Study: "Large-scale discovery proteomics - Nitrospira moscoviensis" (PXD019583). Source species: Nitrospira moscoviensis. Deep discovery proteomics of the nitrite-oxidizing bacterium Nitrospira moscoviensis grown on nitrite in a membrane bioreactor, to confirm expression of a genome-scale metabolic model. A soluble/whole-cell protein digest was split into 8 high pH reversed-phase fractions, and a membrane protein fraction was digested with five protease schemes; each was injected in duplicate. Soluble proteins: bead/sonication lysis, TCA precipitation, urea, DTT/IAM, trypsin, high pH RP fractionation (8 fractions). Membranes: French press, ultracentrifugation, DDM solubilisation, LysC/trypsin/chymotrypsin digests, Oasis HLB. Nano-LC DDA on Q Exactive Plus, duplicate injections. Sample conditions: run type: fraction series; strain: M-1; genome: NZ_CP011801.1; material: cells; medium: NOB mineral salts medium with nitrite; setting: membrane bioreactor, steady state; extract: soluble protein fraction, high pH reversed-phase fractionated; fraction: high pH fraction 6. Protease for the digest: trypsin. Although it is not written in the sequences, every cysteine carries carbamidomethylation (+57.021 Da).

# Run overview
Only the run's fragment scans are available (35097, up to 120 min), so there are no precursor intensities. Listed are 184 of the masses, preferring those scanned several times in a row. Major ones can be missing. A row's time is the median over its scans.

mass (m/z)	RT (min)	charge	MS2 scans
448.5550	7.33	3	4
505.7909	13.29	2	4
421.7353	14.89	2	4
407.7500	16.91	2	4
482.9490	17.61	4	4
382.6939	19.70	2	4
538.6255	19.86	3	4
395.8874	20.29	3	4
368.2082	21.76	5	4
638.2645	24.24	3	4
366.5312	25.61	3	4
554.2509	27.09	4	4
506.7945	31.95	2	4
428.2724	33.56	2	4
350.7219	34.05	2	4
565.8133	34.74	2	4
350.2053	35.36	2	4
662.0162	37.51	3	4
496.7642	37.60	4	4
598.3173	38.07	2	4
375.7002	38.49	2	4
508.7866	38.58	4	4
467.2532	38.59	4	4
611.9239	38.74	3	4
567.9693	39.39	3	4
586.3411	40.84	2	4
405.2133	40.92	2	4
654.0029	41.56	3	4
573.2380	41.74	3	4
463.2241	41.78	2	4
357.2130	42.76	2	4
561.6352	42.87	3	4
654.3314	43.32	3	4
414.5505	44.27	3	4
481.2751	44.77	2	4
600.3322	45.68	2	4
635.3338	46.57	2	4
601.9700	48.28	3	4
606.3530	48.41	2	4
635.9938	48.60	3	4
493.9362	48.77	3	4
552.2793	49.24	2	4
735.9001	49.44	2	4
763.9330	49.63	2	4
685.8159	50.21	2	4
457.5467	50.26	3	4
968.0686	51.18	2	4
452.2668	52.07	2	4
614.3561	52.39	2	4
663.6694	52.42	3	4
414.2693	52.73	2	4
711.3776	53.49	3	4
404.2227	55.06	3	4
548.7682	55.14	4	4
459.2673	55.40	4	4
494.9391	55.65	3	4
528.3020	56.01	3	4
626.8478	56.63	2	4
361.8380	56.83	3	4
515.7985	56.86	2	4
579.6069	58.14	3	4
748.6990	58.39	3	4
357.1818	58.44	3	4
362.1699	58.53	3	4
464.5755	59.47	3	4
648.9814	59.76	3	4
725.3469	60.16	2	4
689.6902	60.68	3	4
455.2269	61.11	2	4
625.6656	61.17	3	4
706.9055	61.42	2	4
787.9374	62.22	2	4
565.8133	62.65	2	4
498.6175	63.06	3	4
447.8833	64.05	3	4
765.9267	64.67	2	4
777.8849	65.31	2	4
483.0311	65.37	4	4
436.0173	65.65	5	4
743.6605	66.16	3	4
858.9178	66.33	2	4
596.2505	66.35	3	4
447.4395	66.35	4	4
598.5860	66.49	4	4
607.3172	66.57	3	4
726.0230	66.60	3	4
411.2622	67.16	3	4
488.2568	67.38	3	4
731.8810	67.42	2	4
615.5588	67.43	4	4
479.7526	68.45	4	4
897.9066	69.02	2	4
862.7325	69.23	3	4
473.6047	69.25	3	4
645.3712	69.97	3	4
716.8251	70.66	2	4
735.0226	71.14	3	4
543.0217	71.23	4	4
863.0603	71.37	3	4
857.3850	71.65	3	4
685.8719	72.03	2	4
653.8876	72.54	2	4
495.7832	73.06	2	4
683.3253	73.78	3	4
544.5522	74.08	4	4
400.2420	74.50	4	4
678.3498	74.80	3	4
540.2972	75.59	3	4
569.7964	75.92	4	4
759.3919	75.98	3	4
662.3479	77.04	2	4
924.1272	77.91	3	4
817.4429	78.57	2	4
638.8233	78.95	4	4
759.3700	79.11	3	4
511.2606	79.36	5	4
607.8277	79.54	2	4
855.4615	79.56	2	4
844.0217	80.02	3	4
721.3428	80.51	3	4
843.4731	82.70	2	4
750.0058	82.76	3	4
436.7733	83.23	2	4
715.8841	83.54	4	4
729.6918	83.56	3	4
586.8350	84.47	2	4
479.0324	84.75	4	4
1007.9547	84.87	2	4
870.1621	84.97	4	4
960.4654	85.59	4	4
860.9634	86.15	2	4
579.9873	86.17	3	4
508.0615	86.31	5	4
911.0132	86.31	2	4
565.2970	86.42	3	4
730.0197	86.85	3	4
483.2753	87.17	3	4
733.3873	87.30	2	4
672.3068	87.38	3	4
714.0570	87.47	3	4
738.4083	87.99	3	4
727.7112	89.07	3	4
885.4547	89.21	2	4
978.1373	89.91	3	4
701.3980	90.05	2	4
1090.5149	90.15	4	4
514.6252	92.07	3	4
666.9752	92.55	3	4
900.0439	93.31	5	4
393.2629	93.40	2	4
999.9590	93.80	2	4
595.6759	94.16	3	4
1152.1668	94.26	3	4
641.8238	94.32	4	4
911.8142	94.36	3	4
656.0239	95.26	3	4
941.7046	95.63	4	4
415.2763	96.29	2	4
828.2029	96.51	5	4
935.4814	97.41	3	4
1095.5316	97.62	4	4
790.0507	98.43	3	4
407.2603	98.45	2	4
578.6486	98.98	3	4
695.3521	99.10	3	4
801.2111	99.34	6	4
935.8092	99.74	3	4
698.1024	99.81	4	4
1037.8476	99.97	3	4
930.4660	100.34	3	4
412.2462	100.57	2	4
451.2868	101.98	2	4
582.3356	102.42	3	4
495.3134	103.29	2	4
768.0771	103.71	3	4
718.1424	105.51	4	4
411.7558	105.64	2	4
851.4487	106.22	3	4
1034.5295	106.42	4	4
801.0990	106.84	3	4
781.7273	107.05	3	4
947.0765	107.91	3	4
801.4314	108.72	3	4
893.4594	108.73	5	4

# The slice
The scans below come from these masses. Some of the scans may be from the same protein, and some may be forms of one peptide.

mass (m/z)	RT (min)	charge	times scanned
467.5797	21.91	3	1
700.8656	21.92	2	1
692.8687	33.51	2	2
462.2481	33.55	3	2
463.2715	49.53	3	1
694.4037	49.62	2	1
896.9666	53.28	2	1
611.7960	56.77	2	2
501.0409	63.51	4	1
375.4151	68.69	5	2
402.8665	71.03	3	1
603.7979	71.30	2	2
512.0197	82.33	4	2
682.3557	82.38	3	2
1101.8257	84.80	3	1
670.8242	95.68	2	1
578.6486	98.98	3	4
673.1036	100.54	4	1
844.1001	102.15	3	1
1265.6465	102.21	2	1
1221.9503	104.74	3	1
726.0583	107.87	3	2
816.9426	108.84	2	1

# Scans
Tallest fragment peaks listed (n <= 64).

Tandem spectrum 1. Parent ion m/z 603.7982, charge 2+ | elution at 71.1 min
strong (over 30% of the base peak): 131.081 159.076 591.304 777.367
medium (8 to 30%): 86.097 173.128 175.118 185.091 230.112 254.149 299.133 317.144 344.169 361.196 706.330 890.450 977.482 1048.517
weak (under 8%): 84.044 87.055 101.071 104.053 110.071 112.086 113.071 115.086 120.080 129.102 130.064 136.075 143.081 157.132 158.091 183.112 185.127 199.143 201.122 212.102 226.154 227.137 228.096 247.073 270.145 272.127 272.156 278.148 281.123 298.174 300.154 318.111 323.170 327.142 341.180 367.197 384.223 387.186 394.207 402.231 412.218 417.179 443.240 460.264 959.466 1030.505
Marked peaks:
175.118	y1 +R
361.196	y2 +W
460.264	y3 +V
591.304	y4 +M
706.330	y5 +D
777.367	y6 +A
890.450	y7 +L
977.482	y8 +S
1048.517	y9 +A
159.076	b2 +SA
230.112	b3 +A
317.144	b4 +S
158.091	y1-NH3
344.169	y2-NH3
443.240	y3-NH3
959.466	y8-H2O
1030.505	y9-H2O
212.102	b3-H2O
299.133	b4-H2O
412.218	b5-H2O
131.081	a2
115.086	int. AA-CO
143.081	int. AA
157.132	int. LA-CO
173.128	int. SL-CO
183.112	int. SL-H2O
185.127	int. LA
201.122	int. SL
247.073	int. DM
300.154	int. LAD
318.111	int. ADM
387.186	int. SLAD
417.179	int. ADMV
86.097	immonium L/I
104.053	immonium M
112.086	immonium R-NH3
Putative IDs:
1. SAASLADMVWR (prob. 99%)

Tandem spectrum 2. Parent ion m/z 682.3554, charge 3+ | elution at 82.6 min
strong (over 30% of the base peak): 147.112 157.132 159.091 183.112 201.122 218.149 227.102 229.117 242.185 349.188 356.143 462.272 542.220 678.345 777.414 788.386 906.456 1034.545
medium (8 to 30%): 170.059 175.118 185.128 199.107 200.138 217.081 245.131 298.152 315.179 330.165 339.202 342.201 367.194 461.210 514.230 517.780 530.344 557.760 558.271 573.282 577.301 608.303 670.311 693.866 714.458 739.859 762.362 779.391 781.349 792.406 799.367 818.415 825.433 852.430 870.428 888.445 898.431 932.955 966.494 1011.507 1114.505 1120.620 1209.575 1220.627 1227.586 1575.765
Marked peaks:
147.112	y1 +K
218.149	y2 +A
349.188	y3 +M
462.272	y4 +L
577.301	y5 +D
678.345	y6 +T
777.414	y7 +V
906.456	y8 +E
1034.545	y9 +K
517.780	y9^2
1220.627	y10 +W
739.859	y12^2 +EE
1575.765	y13 +P
788.386	y13^2
852.430	y14^2 +K
966.494	y16^2 +DL
229.117	b2 +LD
342.201	b3 +L
825.433	b7
1011.507	b8 +W
792.406	b13^2
200.138	y2-H2O
888.445	y8-H2O
201.122	a2
199.107	int. PE-CO
217.081	int. TD
227.102	int. PE
242.185	int. LK
245.131	int. LM
315.179	int. WK
330.165	int. EVT
356.143	int. PEE
542.220	int. PEEW
159.091	immonium W
Putative IDs:
1. LDLKPEEWKEVTDLMAK (prob. 99%)

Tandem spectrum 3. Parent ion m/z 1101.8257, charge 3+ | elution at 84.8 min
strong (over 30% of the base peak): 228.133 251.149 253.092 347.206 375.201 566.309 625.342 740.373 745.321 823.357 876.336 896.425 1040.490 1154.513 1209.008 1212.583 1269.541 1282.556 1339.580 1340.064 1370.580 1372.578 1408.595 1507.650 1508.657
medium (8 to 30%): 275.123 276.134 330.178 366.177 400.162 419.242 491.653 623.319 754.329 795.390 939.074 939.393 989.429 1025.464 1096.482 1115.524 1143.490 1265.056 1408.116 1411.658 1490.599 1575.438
Marked peaks: nothing assigned
Putative IDs: no peptide assigned

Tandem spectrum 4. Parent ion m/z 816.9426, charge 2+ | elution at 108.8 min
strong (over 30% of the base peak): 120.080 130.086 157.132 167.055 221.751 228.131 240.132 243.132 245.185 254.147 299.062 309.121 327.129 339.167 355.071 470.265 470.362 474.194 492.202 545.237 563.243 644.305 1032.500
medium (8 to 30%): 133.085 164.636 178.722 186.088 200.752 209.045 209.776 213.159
Marked peaks:
245.185	y2 +LL
492.202	b4
563.243	b5 +A
1032.500	b9
327.129	b3-H2O
474.194	b4-H2O
545.237	b5-H2O
644.305	b6-H2O
213.159	int. VL
243.132	int. LE
470.265	int. VLEQ
120.080	immonium F
Putative IDs:
1. ESQFAVLEQVVGTLL (prob. 90%)

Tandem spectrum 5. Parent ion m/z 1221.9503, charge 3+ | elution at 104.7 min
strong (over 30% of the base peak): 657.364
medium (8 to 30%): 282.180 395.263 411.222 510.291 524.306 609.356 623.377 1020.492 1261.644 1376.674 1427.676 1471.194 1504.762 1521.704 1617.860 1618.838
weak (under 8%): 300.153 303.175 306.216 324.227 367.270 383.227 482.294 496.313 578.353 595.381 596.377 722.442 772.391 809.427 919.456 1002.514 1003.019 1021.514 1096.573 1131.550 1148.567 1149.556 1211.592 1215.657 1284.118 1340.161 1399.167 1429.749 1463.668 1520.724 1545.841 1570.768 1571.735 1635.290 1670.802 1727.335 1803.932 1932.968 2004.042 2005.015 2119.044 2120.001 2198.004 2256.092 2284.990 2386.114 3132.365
Marked peaks:
303.175	y3 +GAR
657.364	y7
772.391	y8 +D
919.456	y9 +F
1020.492	y10 +T
1148.567	y11 +Q
1261.644	y12 +I
1376.674	y13 +D
1504.762	y14 +K
1617.860	y15 +L
809.427	y15^2
1803.932	y17 +SV
1932.968	y18 +E
2004.042	y19 +A
1002.514	y19^2
2119.044	y20 +D
1284.118	y24^2
1399.167	y26^2 +TE
1427.676	y27^2 +G
1471.194	y28^2 +S
1520.724	y29^2 +V
324.227	b3 +IPL
395.263	b4 +A
524.306	b5 +E
623.377	b6 +V
722.442	b7 +V
1096.573	b11
1131.550	y11-NH3
306.216	b3-H2O
367.270	a4
496.313	a5
282.180	int. PLA
300.153	int. AEV
411.222	int. PLAE
510.291	int. PLAEV
609.356	int. PLAEVV
1003.019	y19^2 M+1
Putative IDs:
1. IPLAEVVSGTEFTEADAESVLKDIQTFDPTGVGAR as its M+1 isotope (prob. 99%)

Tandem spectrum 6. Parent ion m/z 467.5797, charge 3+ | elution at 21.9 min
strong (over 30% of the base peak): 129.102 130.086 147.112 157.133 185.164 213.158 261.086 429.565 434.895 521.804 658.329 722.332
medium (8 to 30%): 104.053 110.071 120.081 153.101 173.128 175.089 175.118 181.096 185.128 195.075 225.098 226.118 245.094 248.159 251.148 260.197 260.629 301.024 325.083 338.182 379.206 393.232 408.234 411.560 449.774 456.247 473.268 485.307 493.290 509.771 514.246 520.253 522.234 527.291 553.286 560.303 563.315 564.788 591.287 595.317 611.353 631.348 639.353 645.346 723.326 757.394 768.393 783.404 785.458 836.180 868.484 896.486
Marked peaks:
147.112	y1 +K
260.197	y2 +L
485.307	y5 +PGA
785.458	y8 +GSR
393.232	y8^2
449.774	y9^2 +L
493.290	y10^2 +S
521.804	y11^2 +G
595.317	y12^2 +M[+15.9949]
429.565	y13^3 +P
129.102	y1-H2O
130.086	y1-NH3
195.075	b2-NH3
226.118	int. PGA
104.053	immonium M
Putative IDs:
1. NPM[+15.9949]GSLGSRPGALK (prob. 99%)

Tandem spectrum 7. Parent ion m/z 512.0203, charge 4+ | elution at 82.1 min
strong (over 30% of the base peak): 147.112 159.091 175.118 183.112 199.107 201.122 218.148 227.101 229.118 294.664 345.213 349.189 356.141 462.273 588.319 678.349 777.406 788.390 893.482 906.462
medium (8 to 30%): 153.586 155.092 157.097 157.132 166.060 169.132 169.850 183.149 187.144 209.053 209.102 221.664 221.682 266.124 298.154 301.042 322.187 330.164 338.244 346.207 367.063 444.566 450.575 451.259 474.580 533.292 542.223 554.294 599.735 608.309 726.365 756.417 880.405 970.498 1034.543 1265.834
Same neutral mass as scan 2, in a different charge state and at about the same time. The peaks in common include that scan's y2, y3, y4, y6, y7, y8, y9 and y13^2.
Marked peaks:
147.112	y1 +K
218.148	y2 +A
349.189	y3 +M
462.273	y4 +L
678.349	y6 +TD
777.406	y7 +V
906.462	y8 +E
1034.543	y9 +K
788.390	y13^2
229.118	b2 +LD
726.365	b12-NH3^2
201.122	a2
330.164	int. EVT
356.141	int. PEE
542.223	int. PEEW
159.091	immonium W
Putative IDs:
1. LDLKPEEWKEVTDLMAK (prob. 99%)

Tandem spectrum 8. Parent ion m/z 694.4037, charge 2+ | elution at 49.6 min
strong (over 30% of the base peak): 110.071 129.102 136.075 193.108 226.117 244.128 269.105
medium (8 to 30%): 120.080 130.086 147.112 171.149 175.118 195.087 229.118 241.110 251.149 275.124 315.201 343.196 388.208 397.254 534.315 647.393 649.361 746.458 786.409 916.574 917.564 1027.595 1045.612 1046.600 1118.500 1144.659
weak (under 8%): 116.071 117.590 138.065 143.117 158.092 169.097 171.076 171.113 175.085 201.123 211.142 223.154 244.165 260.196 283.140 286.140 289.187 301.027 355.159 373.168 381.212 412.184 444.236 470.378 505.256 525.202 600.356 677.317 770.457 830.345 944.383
Marked peaks:
147.112	y1 +K
260.196	y2 +L
397.254	y3 +H
534.315	y4 +H
647.393	y5 +L
746.458	y6 +V
916.574	y8 +GI
1045.612	y9 +E
244.128	b3 +GSV
343.196	b4 +V
129.102	y1-H2O
130.086	y1-NH3
1027.595	y9-H2O
226.117	b3-H2O
315.201	a4
143.117	int. GI-CO
171.113	int. GI
201.123	int. VE-CO
223.154	int. LH-CO
229.118	int. VE
251.149	int. LH
275.124	int. HH
286.140	int. VEG
388.208	int. LHH
110.071	immonium H
Putative IDs:
1. GSVVEGIVLHHLK (prob. 99%)

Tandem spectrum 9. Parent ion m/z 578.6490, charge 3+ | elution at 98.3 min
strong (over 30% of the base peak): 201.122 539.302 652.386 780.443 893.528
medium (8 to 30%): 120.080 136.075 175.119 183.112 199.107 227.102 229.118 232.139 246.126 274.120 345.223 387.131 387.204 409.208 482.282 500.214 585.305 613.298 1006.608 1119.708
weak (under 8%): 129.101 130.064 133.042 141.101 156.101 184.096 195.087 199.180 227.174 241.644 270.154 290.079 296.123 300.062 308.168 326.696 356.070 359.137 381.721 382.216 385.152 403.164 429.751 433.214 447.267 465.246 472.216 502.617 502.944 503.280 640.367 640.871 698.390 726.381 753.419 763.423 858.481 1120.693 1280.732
Marked peaks:
175.119	y1 +R
232.139	y2 +G
345.223	y3 +L
482.282	y4 +H
241.644	y4^2
539.302	y5 +G
270.154	y5^2
652.386	y6 +L
326.696	y6^2
780.443	y7 +Q
893.528	y8 +L
447.267	y8^2
1006.608	y9 +L
640.367	y11^2 +CL
753.419	y13^2 +PE
229.118	b2 +DL
763.423	y7-NH3
382.216	y7-NH3^2
201.122	a2
195.087	int. GH
199.107	int. PE-CO
199.180	int. LL-CO
227.102	int. PE
227.174	int. LL
246.126	int. CL-CO
274.120	int. CL
290.079	int. EC
308.168	int. LGH
385.152	int. ECL-H2O
387.131	int. PEC
387.204	int. CLL
403.164	int. ECL
500.214	int. LPEC
613.298	int. PECLL
726.381	int. PECLLL
133.042	immonium C(cam)
640.871	y11^2 M+1
Putative IDs:
1. DLPECLLLQLGHLGR (prob. 99%)

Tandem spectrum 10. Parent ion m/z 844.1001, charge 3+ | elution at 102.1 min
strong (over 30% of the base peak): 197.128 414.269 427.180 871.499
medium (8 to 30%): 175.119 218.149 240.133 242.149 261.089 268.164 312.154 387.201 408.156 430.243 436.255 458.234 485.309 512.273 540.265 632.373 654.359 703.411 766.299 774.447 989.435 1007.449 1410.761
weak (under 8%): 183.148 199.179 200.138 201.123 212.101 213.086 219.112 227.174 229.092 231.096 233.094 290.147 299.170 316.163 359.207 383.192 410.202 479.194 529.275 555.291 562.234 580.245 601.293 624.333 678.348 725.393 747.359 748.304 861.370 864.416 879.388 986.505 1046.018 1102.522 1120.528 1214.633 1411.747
Marked peaks:
218.149	y2 +AK
414.269	y4 +PV
485.309	y5 +A
632.373	y6 +F
703.411	y7 +A
774.447	y8 +A
871.499	y9 +P
436.255	y9^2
1214.633	y12 +DDI
1410.761	y14 +PV
261.089	b2 +ME
408.156	b3 +F
479.194	b4 +A
580.245	b5 +T
766.299	b7 +EG
879.388	b8 +L
1007.449	b9 +Q
1120.528	b10 +I
200.138	y2-H2O
201.123	y2-NH3
562.234	b5-H2O
861.370	b8-H2O
989.435	b9-H2O
1102.522	b10-H2O
233.094	a2
197.128	int. PV
213.086	int. TE-H2O
219.112	int. FA
231.096	int. TE
240.133	int. PAA
242.149	int. LQ
268.164	int. APV
290.147	int. AAF
299.170	int. GLQ
312.154	int. PVD
316.163	int. FAP
387.201	int. PAAF
427.180	int. PVDD
458.234	int. PAAFA
540.265	int. PVDDI
555.291	int. PAAFAP
Putative IDs:
1. MEFATEGLQIPVDDIPAAFAPVAK (prob. 99%)

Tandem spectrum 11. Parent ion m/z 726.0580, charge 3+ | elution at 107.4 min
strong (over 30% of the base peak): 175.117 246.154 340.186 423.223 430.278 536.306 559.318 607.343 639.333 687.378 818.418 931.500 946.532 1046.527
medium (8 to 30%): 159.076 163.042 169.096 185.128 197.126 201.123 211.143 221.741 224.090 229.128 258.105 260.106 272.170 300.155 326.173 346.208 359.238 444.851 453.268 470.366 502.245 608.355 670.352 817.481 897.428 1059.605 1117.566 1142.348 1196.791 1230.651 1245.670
Marked peaks:
175.117	y1 +R
246.154	y2 +A
359.238	y3 +L
430.278	y4 +A
559.318	y5 +E
687.378	y6 +Q
818.418	y7 +M
931.500	y8 +L
1046.527	y9 +D
1117.566	y10 +A
1230.651	y11 +L
169.096	b2 +AP
607.343	b6
817.481	b8 +PL
946.532	b9 +E
1059.605	b10 +L
1245.670	b12 +AD
229.128	y2-NH3
670.352	y6-NH3
185.128	int. LA
211.143	int. PL
260.106	int. MQ
300.155	int. LAD
326.173	int. PLD
340.186	int. PLE
423.223	int. PPLD
453.268	int. IPLE
536.306	int. PPLDI
639.333	int. PLELAD
Putative IDs:
1. APPLDIPLELADLMQEALAR (prob. 99%)

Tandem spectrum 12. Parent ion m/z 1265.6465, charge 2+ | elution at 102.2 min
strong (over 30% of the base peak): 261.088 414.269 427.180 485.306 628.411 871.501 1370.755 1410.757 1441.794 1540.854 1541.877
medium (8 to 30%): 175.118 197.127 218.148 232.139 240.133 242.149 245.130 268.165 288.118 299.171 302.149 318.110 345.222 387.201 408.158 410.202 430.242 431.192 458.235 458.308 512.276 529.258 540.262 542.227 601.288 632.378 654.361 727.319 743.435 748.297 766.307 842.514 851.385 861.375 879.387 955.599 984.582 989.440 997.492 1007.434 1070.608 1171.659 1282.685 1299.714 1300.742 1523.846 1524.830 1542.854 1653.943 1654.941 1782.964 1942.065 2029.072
The same neutral mass as scan 10, in a different charge state and at about the same time. The peaks in common include scan 10's b8, b9, y2, y4, y5, y6, y9 and y14.
Marked peaks:
218.148	y2 +AK
414.269	y4 +PV
485.306	y5 +A
632.378	y6 +F
871.501	y9 +PAA
984.582	y10 +I
1410.757	y14
1523.846	y15 +I
261.088	b2 +ME
408.158	b3 +F
766.307	b7
879.387	b8 +L
1007.434	b9 +Q
748.297	b7-H2O
861.375	b8-H2O
989.440	b9-H2O
240.133	int. PAA
268.165	int. APV
288.118	int. TEG
299.171	int. GLQ
387.201	int. PAAF
427.180	int. PVDD
458.235	int. PAAFA
540.262	int. PVDDI
Putative IDs:
1. MEFATEGLQIPVDDIPAAFAPVAK (prob. 99%)

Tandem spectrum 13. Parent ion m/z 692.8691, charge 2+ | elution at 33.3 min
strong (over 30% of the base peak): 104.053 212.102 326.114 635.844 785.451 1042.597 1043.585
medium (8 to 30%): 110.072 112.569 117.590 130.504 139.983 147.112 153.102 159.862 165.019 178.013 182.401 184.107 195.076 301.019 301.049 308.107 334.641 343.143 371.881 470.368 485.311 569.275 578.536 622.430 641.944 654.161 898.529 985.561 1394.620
Against scan 6, the neutral mass is about 15.99 Da lighter. Recurring here: that scan's y1, y5 and y8.
Marked peaks:
147.112	y1 +K
485.311	y5
785.451	y8 +GSR
898.529	y9 +L
985.561	y10 +S
1042.597	y11 +G
635.844	y13^2 +PM
212.102	b2 +NP
343.143	b3 +M
195.076	b2-NH3
326.114	b3-NH3
184.107	a2
104.053	immonium M
Putative IDs:
1. NPMGSLGSRPGALK (prob. 99%)

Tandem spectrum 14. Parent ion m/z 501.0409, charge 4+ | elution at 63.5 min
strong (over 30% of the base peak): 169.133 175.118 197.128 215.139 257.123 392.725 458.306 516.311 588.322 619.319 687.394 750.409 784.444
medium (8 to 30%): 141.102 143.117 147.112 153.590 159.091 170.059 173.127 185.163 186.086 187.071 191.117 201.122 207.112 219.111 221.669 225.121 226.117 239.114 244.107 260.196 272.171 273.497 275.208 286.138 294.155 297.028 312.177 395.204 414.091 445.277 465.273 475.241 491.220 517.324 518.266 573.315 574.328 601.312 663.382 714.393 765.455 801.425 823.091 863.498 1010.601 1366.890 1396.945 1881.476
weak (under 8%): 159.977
Marked peaks:
147.112	y1 +K
275.208	y2 +K
517.324	y4 +LE
1010.601	y8
574.328	y9^2 +H
765.455	y13^2
226.117	b3-H2O
Putative IDs:
1. GSVVEGIVLHHLKDLEKK (prob. 90%)

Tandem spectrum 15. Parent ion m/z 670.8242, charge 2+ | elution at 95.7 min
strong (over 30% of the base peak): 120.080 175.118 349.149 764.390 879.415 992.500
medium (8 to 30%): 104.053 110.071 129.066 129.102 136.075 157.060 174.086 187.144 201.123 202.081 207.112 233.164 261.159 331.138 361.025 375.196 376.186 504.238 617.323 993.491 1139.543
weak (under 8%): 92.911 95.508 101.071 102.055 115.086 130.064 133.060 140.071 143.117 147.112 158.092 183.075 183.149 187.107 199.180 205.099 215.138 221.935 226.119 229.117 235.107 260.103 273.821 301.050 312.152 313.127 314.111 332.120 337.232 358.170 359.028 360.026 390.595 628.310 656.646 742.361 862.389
Marked peaks:
175.118	y1 +R
375.196	y3 +AE
504.238	y4 +E
617.323	y5 +L
764.390	y6 +F
879.415	y7 +D
992.500	y8 +L
202.081	b2 +NS
349.149	b3 +F
158.092	y1-NH3
358.170	y3-NH3
862.389	y7-NH3
331.138	b3-H2O
332.120	b3-NH3
174.086	a2
201.123	int. LD-CO
207.112	int. SF-CO
229.117	int. LD
233.164	int. FL-CO
235.107	int. SF
261.159	int. FL
376.186	int. FLD
102.055	immonium E
120.080	immonium F
Putative IDs:
1. NSFLDFLEAER (prob. 99%)

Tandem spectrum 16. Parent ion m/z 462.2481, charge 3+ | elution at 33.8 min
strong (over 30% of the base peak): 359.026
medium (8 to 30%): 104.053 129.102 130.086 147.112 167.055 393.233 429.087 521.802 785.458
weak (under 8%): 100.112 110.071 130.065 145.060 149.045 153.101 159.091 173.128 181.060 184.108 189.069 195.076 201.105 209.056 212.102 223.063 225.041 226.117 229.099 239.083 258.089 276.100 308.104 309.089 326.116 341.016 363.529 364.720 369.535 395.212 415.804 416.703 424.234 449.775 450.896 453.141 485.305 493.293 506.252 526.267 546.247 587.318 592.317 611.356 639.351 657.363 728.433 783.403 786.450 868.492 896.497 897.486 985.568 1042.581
The same neutral mass as scan 13, in a different charge state and at about the same time. The peaks in common include scan 13's b2, y1, y5, y8, y10 and y11.
Marked peaks:
147.112	y1 +K
485.305	y5
728.433	y7 +SR
364.720	y7^2
785.458	y8 +G
393.233	y8^2
449.775	y9^2 +L
985.568	y10 +S
493.293	y10^2
1042.581	y11 +G
521.802	y11^2
587.318	y12^2 +M
424.234	y13^3 +P
212.102	b2 +NP
129.102	y1-H2O
130.086	y1-NH3
195.076	b2-NH3
326.116	b3-NH3
184.108	a2
226.117	int. PGA
258.089	int. MGS-H2O
276.100	int. MGS
104.053	immonium M
Putative IDs:
1. NPMGSLGSRPGALK (prob. 99%)

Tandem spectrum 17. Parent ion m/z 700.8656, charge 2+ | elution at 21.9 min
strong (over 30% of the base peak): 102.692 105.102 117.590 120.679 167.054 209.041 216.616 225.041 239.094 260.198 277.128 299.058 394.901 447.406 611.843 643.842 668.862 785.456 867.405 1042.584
Against scan 13, this peptide measures about 15.99 Da heavier. The peaks in common include scan 13's y8 and y11. Shifted by that mass, divided by the ion's charge: that scan's y13^2 to 643.842.
Marked peaks:
260.198	y2 +LK
785.456	y8
1042.584	y11 +GSL
643.842	y13^2 +PM[+15.9949]
Putative IDs:
1. NPM[+15.9949]GSLGSRPGALK (prob. 90%)

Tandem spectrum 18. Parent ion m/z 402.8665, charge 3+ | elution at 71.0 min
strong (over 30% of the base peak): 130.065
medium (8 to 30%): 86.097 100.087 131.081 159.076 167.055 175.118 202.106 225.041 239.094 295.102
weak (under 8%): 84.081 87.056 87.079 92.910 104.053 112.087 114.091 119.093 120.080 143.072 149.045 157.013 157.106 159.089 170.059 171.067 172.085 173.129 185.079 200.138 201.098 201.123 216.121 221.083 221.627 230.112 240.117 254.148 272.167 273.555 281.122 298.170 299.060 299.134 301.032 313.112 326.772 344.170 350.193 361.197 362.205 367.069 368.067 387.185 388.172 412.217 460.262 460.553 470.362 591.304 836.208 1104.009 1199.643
Same neutral mass as scan 1, in a different charge state and at about the same time. Shared peaks include that scan's b2, b3, y1, y2, y3 and y4.
Marked peaks:
175.118	y1 +R
361.197	y2 +W
460.262	y3 +V
591.304	y4 +M
159.076	b2 +SA
230.112	b3 +A
157.106	y1-H2O
344.170	y2-NH3
299.134	b4-H2O
412.217	b5-H2O
131.081	a2
387.185	int. SLAD
86.097	immonium L/I
104.053	immonium M
112.087	immonium R-NH3
159.089	immonium W
Putative IDs:
1. SAASLADMVWR (prob. 99%)

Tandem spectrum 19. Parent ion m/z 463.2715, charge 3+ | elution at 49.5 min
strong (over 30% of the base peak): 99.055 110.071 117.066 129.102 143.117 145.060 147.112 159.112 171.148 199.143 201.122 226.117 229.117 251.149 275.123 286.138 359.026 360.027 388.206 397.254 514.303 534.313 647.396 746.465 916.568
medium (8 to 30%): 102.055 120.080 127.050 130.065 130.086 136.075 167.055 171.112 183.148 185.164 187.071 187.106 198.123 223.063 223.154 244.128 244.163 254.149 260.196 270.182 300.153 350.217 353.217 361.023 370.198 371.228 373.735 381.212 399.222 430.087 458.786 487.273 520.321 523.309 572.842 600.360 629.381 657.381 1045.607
Same neutral mass as scan 8, in a different charge state and at about the same time. Recurring here: scan 8's y1, y2, y3, y4, y5, y6, y8 and y9.
Marked peaks:
147.112	y1 +K
260.196	y2 +L
397.254	y3 +H
534.313	y4 +H
647.396	y5 +L
746.465	y6 +V
373.735	y6^2
916.568	y8 +GI
458.786	y8^2
1045.607	y9 +E
523.309	y9^2
572.842	y10^2 +V
145.060	b2 +GS
244.128	b3 +V
129.102	y1-H2O
130.086	y1-NH3
514.303	y9-H2O^2
657.381	y12-NH3^2
127.050	b2-H2O
226.117	b3-H2O
487.273	b10-H2O^2
117.066	a2
143.117	int. GI-CO
159.112	int. SV-CO
171.112	int. GI
171.148	int. VV-CO
187.071	int. EG
187.106	int. SV
199.143	int. VV
201.122	int. VE-CO
223.154	int. LH-CO
229.117	int. VE
251.149	int. LH
270.182	int. GIV
275.123	int. HH
286.138	int. VEG
300.153	int. EGI
350.217	int. VLH
388.206	int. LHH
399.222	int. VEGI
102.055	immonium E
110.071	immonium H
Putative IDs:
1. GSVVEGIVLHHLK (prob. 99%)

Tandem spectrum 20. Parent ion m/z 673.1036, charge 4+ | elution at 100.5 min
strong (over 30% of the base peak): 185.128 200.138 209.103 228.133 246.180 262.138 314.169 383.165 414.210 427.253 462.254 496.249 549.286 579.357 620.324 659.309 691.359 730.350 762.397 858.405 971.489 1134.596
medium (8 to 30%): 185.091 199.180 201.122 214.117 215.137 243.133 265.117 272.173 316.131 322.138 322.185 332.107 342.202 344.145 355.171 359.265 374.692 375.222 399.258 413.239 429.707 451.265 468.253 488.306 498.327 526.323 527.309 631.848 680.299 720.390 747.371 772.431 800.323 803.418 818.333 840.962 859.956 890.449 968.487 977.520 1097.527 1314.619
Marked peaks:
262.138	y2 +DK
375.222	y3 +L
462.254	y4 +S
549.286	y5 +S
620.324	y6 +A
691.359	y7 +A
762.397	y8 +A
1134.596	y12
631.848	y13^2 +K
803.418	y16^2 +DDI
859.956	y17^2 +I
383.165	b4
496.249	b5 +I
659.309	b6 +Y
730.350	b7 +A
858.405	b8 +Q
429.707	b8^2
971.489	b9 +I
1314.619	b12 +IDD
355.171	a4
468.253	a5
185.128	int. LA
201.122	int. SL
209.103	int. AH
214.117	int. AAA
215.137	int. TL
322.185	int. AHI
342.202	int. IID
344.145	int. IDD
414.210	int. HIY
Putative IDs:
1. SSAHIYAQIIDDIKGTTLAAASSLDK (prob. 99%)

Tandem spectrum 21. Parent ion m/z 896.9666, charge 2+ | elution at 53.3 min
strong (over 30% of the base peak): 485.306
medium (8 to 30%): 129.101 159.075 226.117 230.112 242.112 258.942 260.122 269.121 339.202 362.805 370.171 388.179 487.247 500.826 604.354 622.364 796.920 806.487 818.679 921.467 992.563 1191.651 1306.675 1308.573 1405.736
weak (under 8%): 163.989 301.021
Marked peaks:
485.306	y4
622.364	y5 +H
806.487	y7 +AI
992.563	y8 +W
1191.651	y10 +AQ
1306.675	y11 +D
1405.736	y12 +V
159.075	b2 +TG
260.122	b3 +T
388.179	b4 +Q
487.247	b5 +V
129.101	y1-H2O
242.112	b3-H2O
370.171	b4-H2O
226.117	int. PQ
230.112	int. TQ
339.202	int. PQL
Putative IDs:
1. TGTQVDAQWAIHPQLK (prob. 99%)

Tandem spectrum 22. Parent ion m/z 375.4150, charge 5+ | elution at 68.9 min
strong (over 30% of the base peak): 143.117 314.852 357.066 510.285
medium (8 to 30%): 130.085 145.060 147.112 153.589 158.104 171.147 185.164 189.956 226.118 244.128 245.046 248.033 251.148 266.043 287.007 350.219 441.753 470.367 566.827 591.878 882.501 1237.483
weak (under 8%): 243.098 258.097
Relative to scan 14, the neutral mass is about 128.10 Da lighter. Shared peaks include that scan's y1. Shifted by that mass, divided by the ion's charge: that scan's y8 to 882.501 (y7 here), y9^2 to 510.285 (y8^2 here).
Marked peaks:
147.112	y1 +K
882.501	y7
441.753	y7^2
510.285	y8^2 +H
566.827	y9^2 +L
145.060	b2 +GS
244.128	b3 +V
130.085	y1-NH3
226.118	b3-H2O
350.219	int. VLH
Putative IDs:
1. GSVVEGIVLHHLKDLEK (prob. 90%)

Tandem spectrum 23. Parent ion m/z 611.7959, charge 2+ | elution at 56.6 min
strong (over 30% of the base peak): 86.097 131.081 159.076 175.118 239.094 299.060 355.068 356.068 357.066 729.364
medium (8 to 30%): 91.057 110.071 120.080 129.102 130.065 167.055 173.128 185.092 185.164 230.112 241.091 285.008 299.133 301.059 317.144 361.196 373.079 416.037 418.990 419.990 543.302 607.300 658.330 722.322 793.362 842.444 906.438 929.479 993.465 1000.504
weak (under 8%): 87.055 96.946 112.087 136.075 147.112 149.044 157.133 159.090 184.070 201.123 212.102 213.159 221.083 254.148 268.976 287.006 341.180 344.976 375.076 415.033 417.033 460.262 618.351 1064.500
Compared with scan 1, the neutral mass is about 16.00 Da heavier. Shared peaks include scan 1's b2, b3, b4, y1, y2 and y3. Shifted by that mass: that scan's y4 to 607.300, y5 to 722.322, y6 to 793.362, y7 to 906.438, y8 to 993.465.
Marked peaks:
175.118	y1 +R
361.196	y2 +W
460.262	y3 +V
607.300	y4 +M[+15.9949]
722.322	y5 +D
793.362	y6 +A
906.438	y7 +L
993.465	y8 +S
1064.500	y9 +A
159.076	b2 +SA
230.112	b3 +A
317.144	b4 +S
543.302	y4-CH4SO
658.330	y5-CH4SO
729.364	y6-CH4SO
842.444	y7-CH4SO
929.479	y8-CH4SO
212.102	b3-H2O
299.133	b4-H2O
131.081	a2
86.097	immonium L/I
112.087	immonium R-NH3
159.090	immonium W
Putative IDs:
1. SAASLADM[+15.9949]VWR (prob. 99%)

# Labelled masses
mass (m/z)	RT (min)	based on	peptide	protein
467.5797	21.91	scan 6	NPM[+15.9949]GSLGSRPGALK	rpoN
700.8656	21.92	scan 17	NPM[+15.9949]GSLGSRPGALK	rpoN
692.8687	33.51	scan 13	NPMGSLGSRPGALK	rpoN
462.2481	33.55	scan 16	NPMGSLGSRPGALK	rpoN
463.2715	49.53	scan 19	GSVVEGIVLHHLK	rpoN
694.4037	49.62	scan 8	GSVVEGIVLHHLK	rpoN
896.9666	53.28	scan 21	TGTQVDAQWAIHPQLK	Uncharacterized protein (A0A0K2G6L0)
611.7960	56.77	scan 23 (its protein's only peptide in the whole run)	SAASLADM[+15.9949]VWR	Uncharacterized protein (A0A0K2GD02) (rests on one peptide)
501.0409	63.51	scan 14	GSVVEGIVLHHLKDLEKK	rpoN
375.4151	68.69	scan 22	GSVVEGIVLHHLKDLEK	rpoN
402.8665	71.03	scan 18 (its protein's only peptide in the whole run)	SAASLADMVWR	Uncharacterized protein (A0A0K2GD02) (rests on one peptide)
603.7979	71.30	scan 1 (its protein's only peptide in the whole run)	SAASLADMVWR	Uncharacterized protein (A0A0K2GD02) (rests on one peptide)
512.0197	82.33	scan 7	LDLKPEEWKEVTDLMAK	Uncharacterized protein (A0A0K2G6L0)
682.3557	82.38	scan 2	LDLKPEEWKEVTDLMAK	Uncharacterized protein (A0A0K2G6L0)
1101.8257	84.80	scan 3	not assigned	-
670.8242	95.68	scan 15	NSFLDFLEAER	Putative heavy metal efflux pump protein CzcC (A0A0K2GFD8)
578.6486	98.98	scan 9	DLPECLLLQLGHLGR	rpoN
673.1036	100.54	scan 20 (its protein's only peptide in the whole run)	SSAHIYAQIIDDIKGTTLAAASSLDK	rplR (rests on one peptide)
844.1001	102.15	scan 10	MEFATEGLQIPVDDIPAAFAPVAK	purU
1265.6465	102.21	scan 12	MEFATEGLQIPVDDIPAAFAPVAK	purU
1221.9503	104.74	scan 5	IPLAEVVSGTEFTEADAESVLKDIQTFDPTGVGAR as its M+1 isotope	rpoN
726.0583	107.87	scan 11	APPLDIPLELADLMQEALAR	Putative heavy metal efflux pump protein CzcC (A0A0K2GFD8)
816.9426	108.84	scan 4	ESQFAVLEQVVGTLL	Putative heavy metal efflux pump protein CzcC (A0A0K2GFD8)

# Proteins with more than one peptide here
- Scans 2, 7 and 21: 2 peptides of Uncharacterized protein (NITMOv2_0040, A0A0K2G6L0). These scans cover residues 38-70 of its 94 residues.
- Scans 4, 11 and 15: 3 peptides of Putative heavy metal efflux pump protein CzcC (NITMOv2_2911, A0A0K2GFD8). These scans cover residues 26-45, 383-393 and 410-424 of its 424 residues.
- Scans 5, 6, 8, 9, 13, 14, 16, 17, 19 and 22: 6 peptides of RNA polymerase, sigma-54 (Sigma N) factor (rpoN, A0A0K2G9L8). These scans cover residues 170-251 of its 502 residues.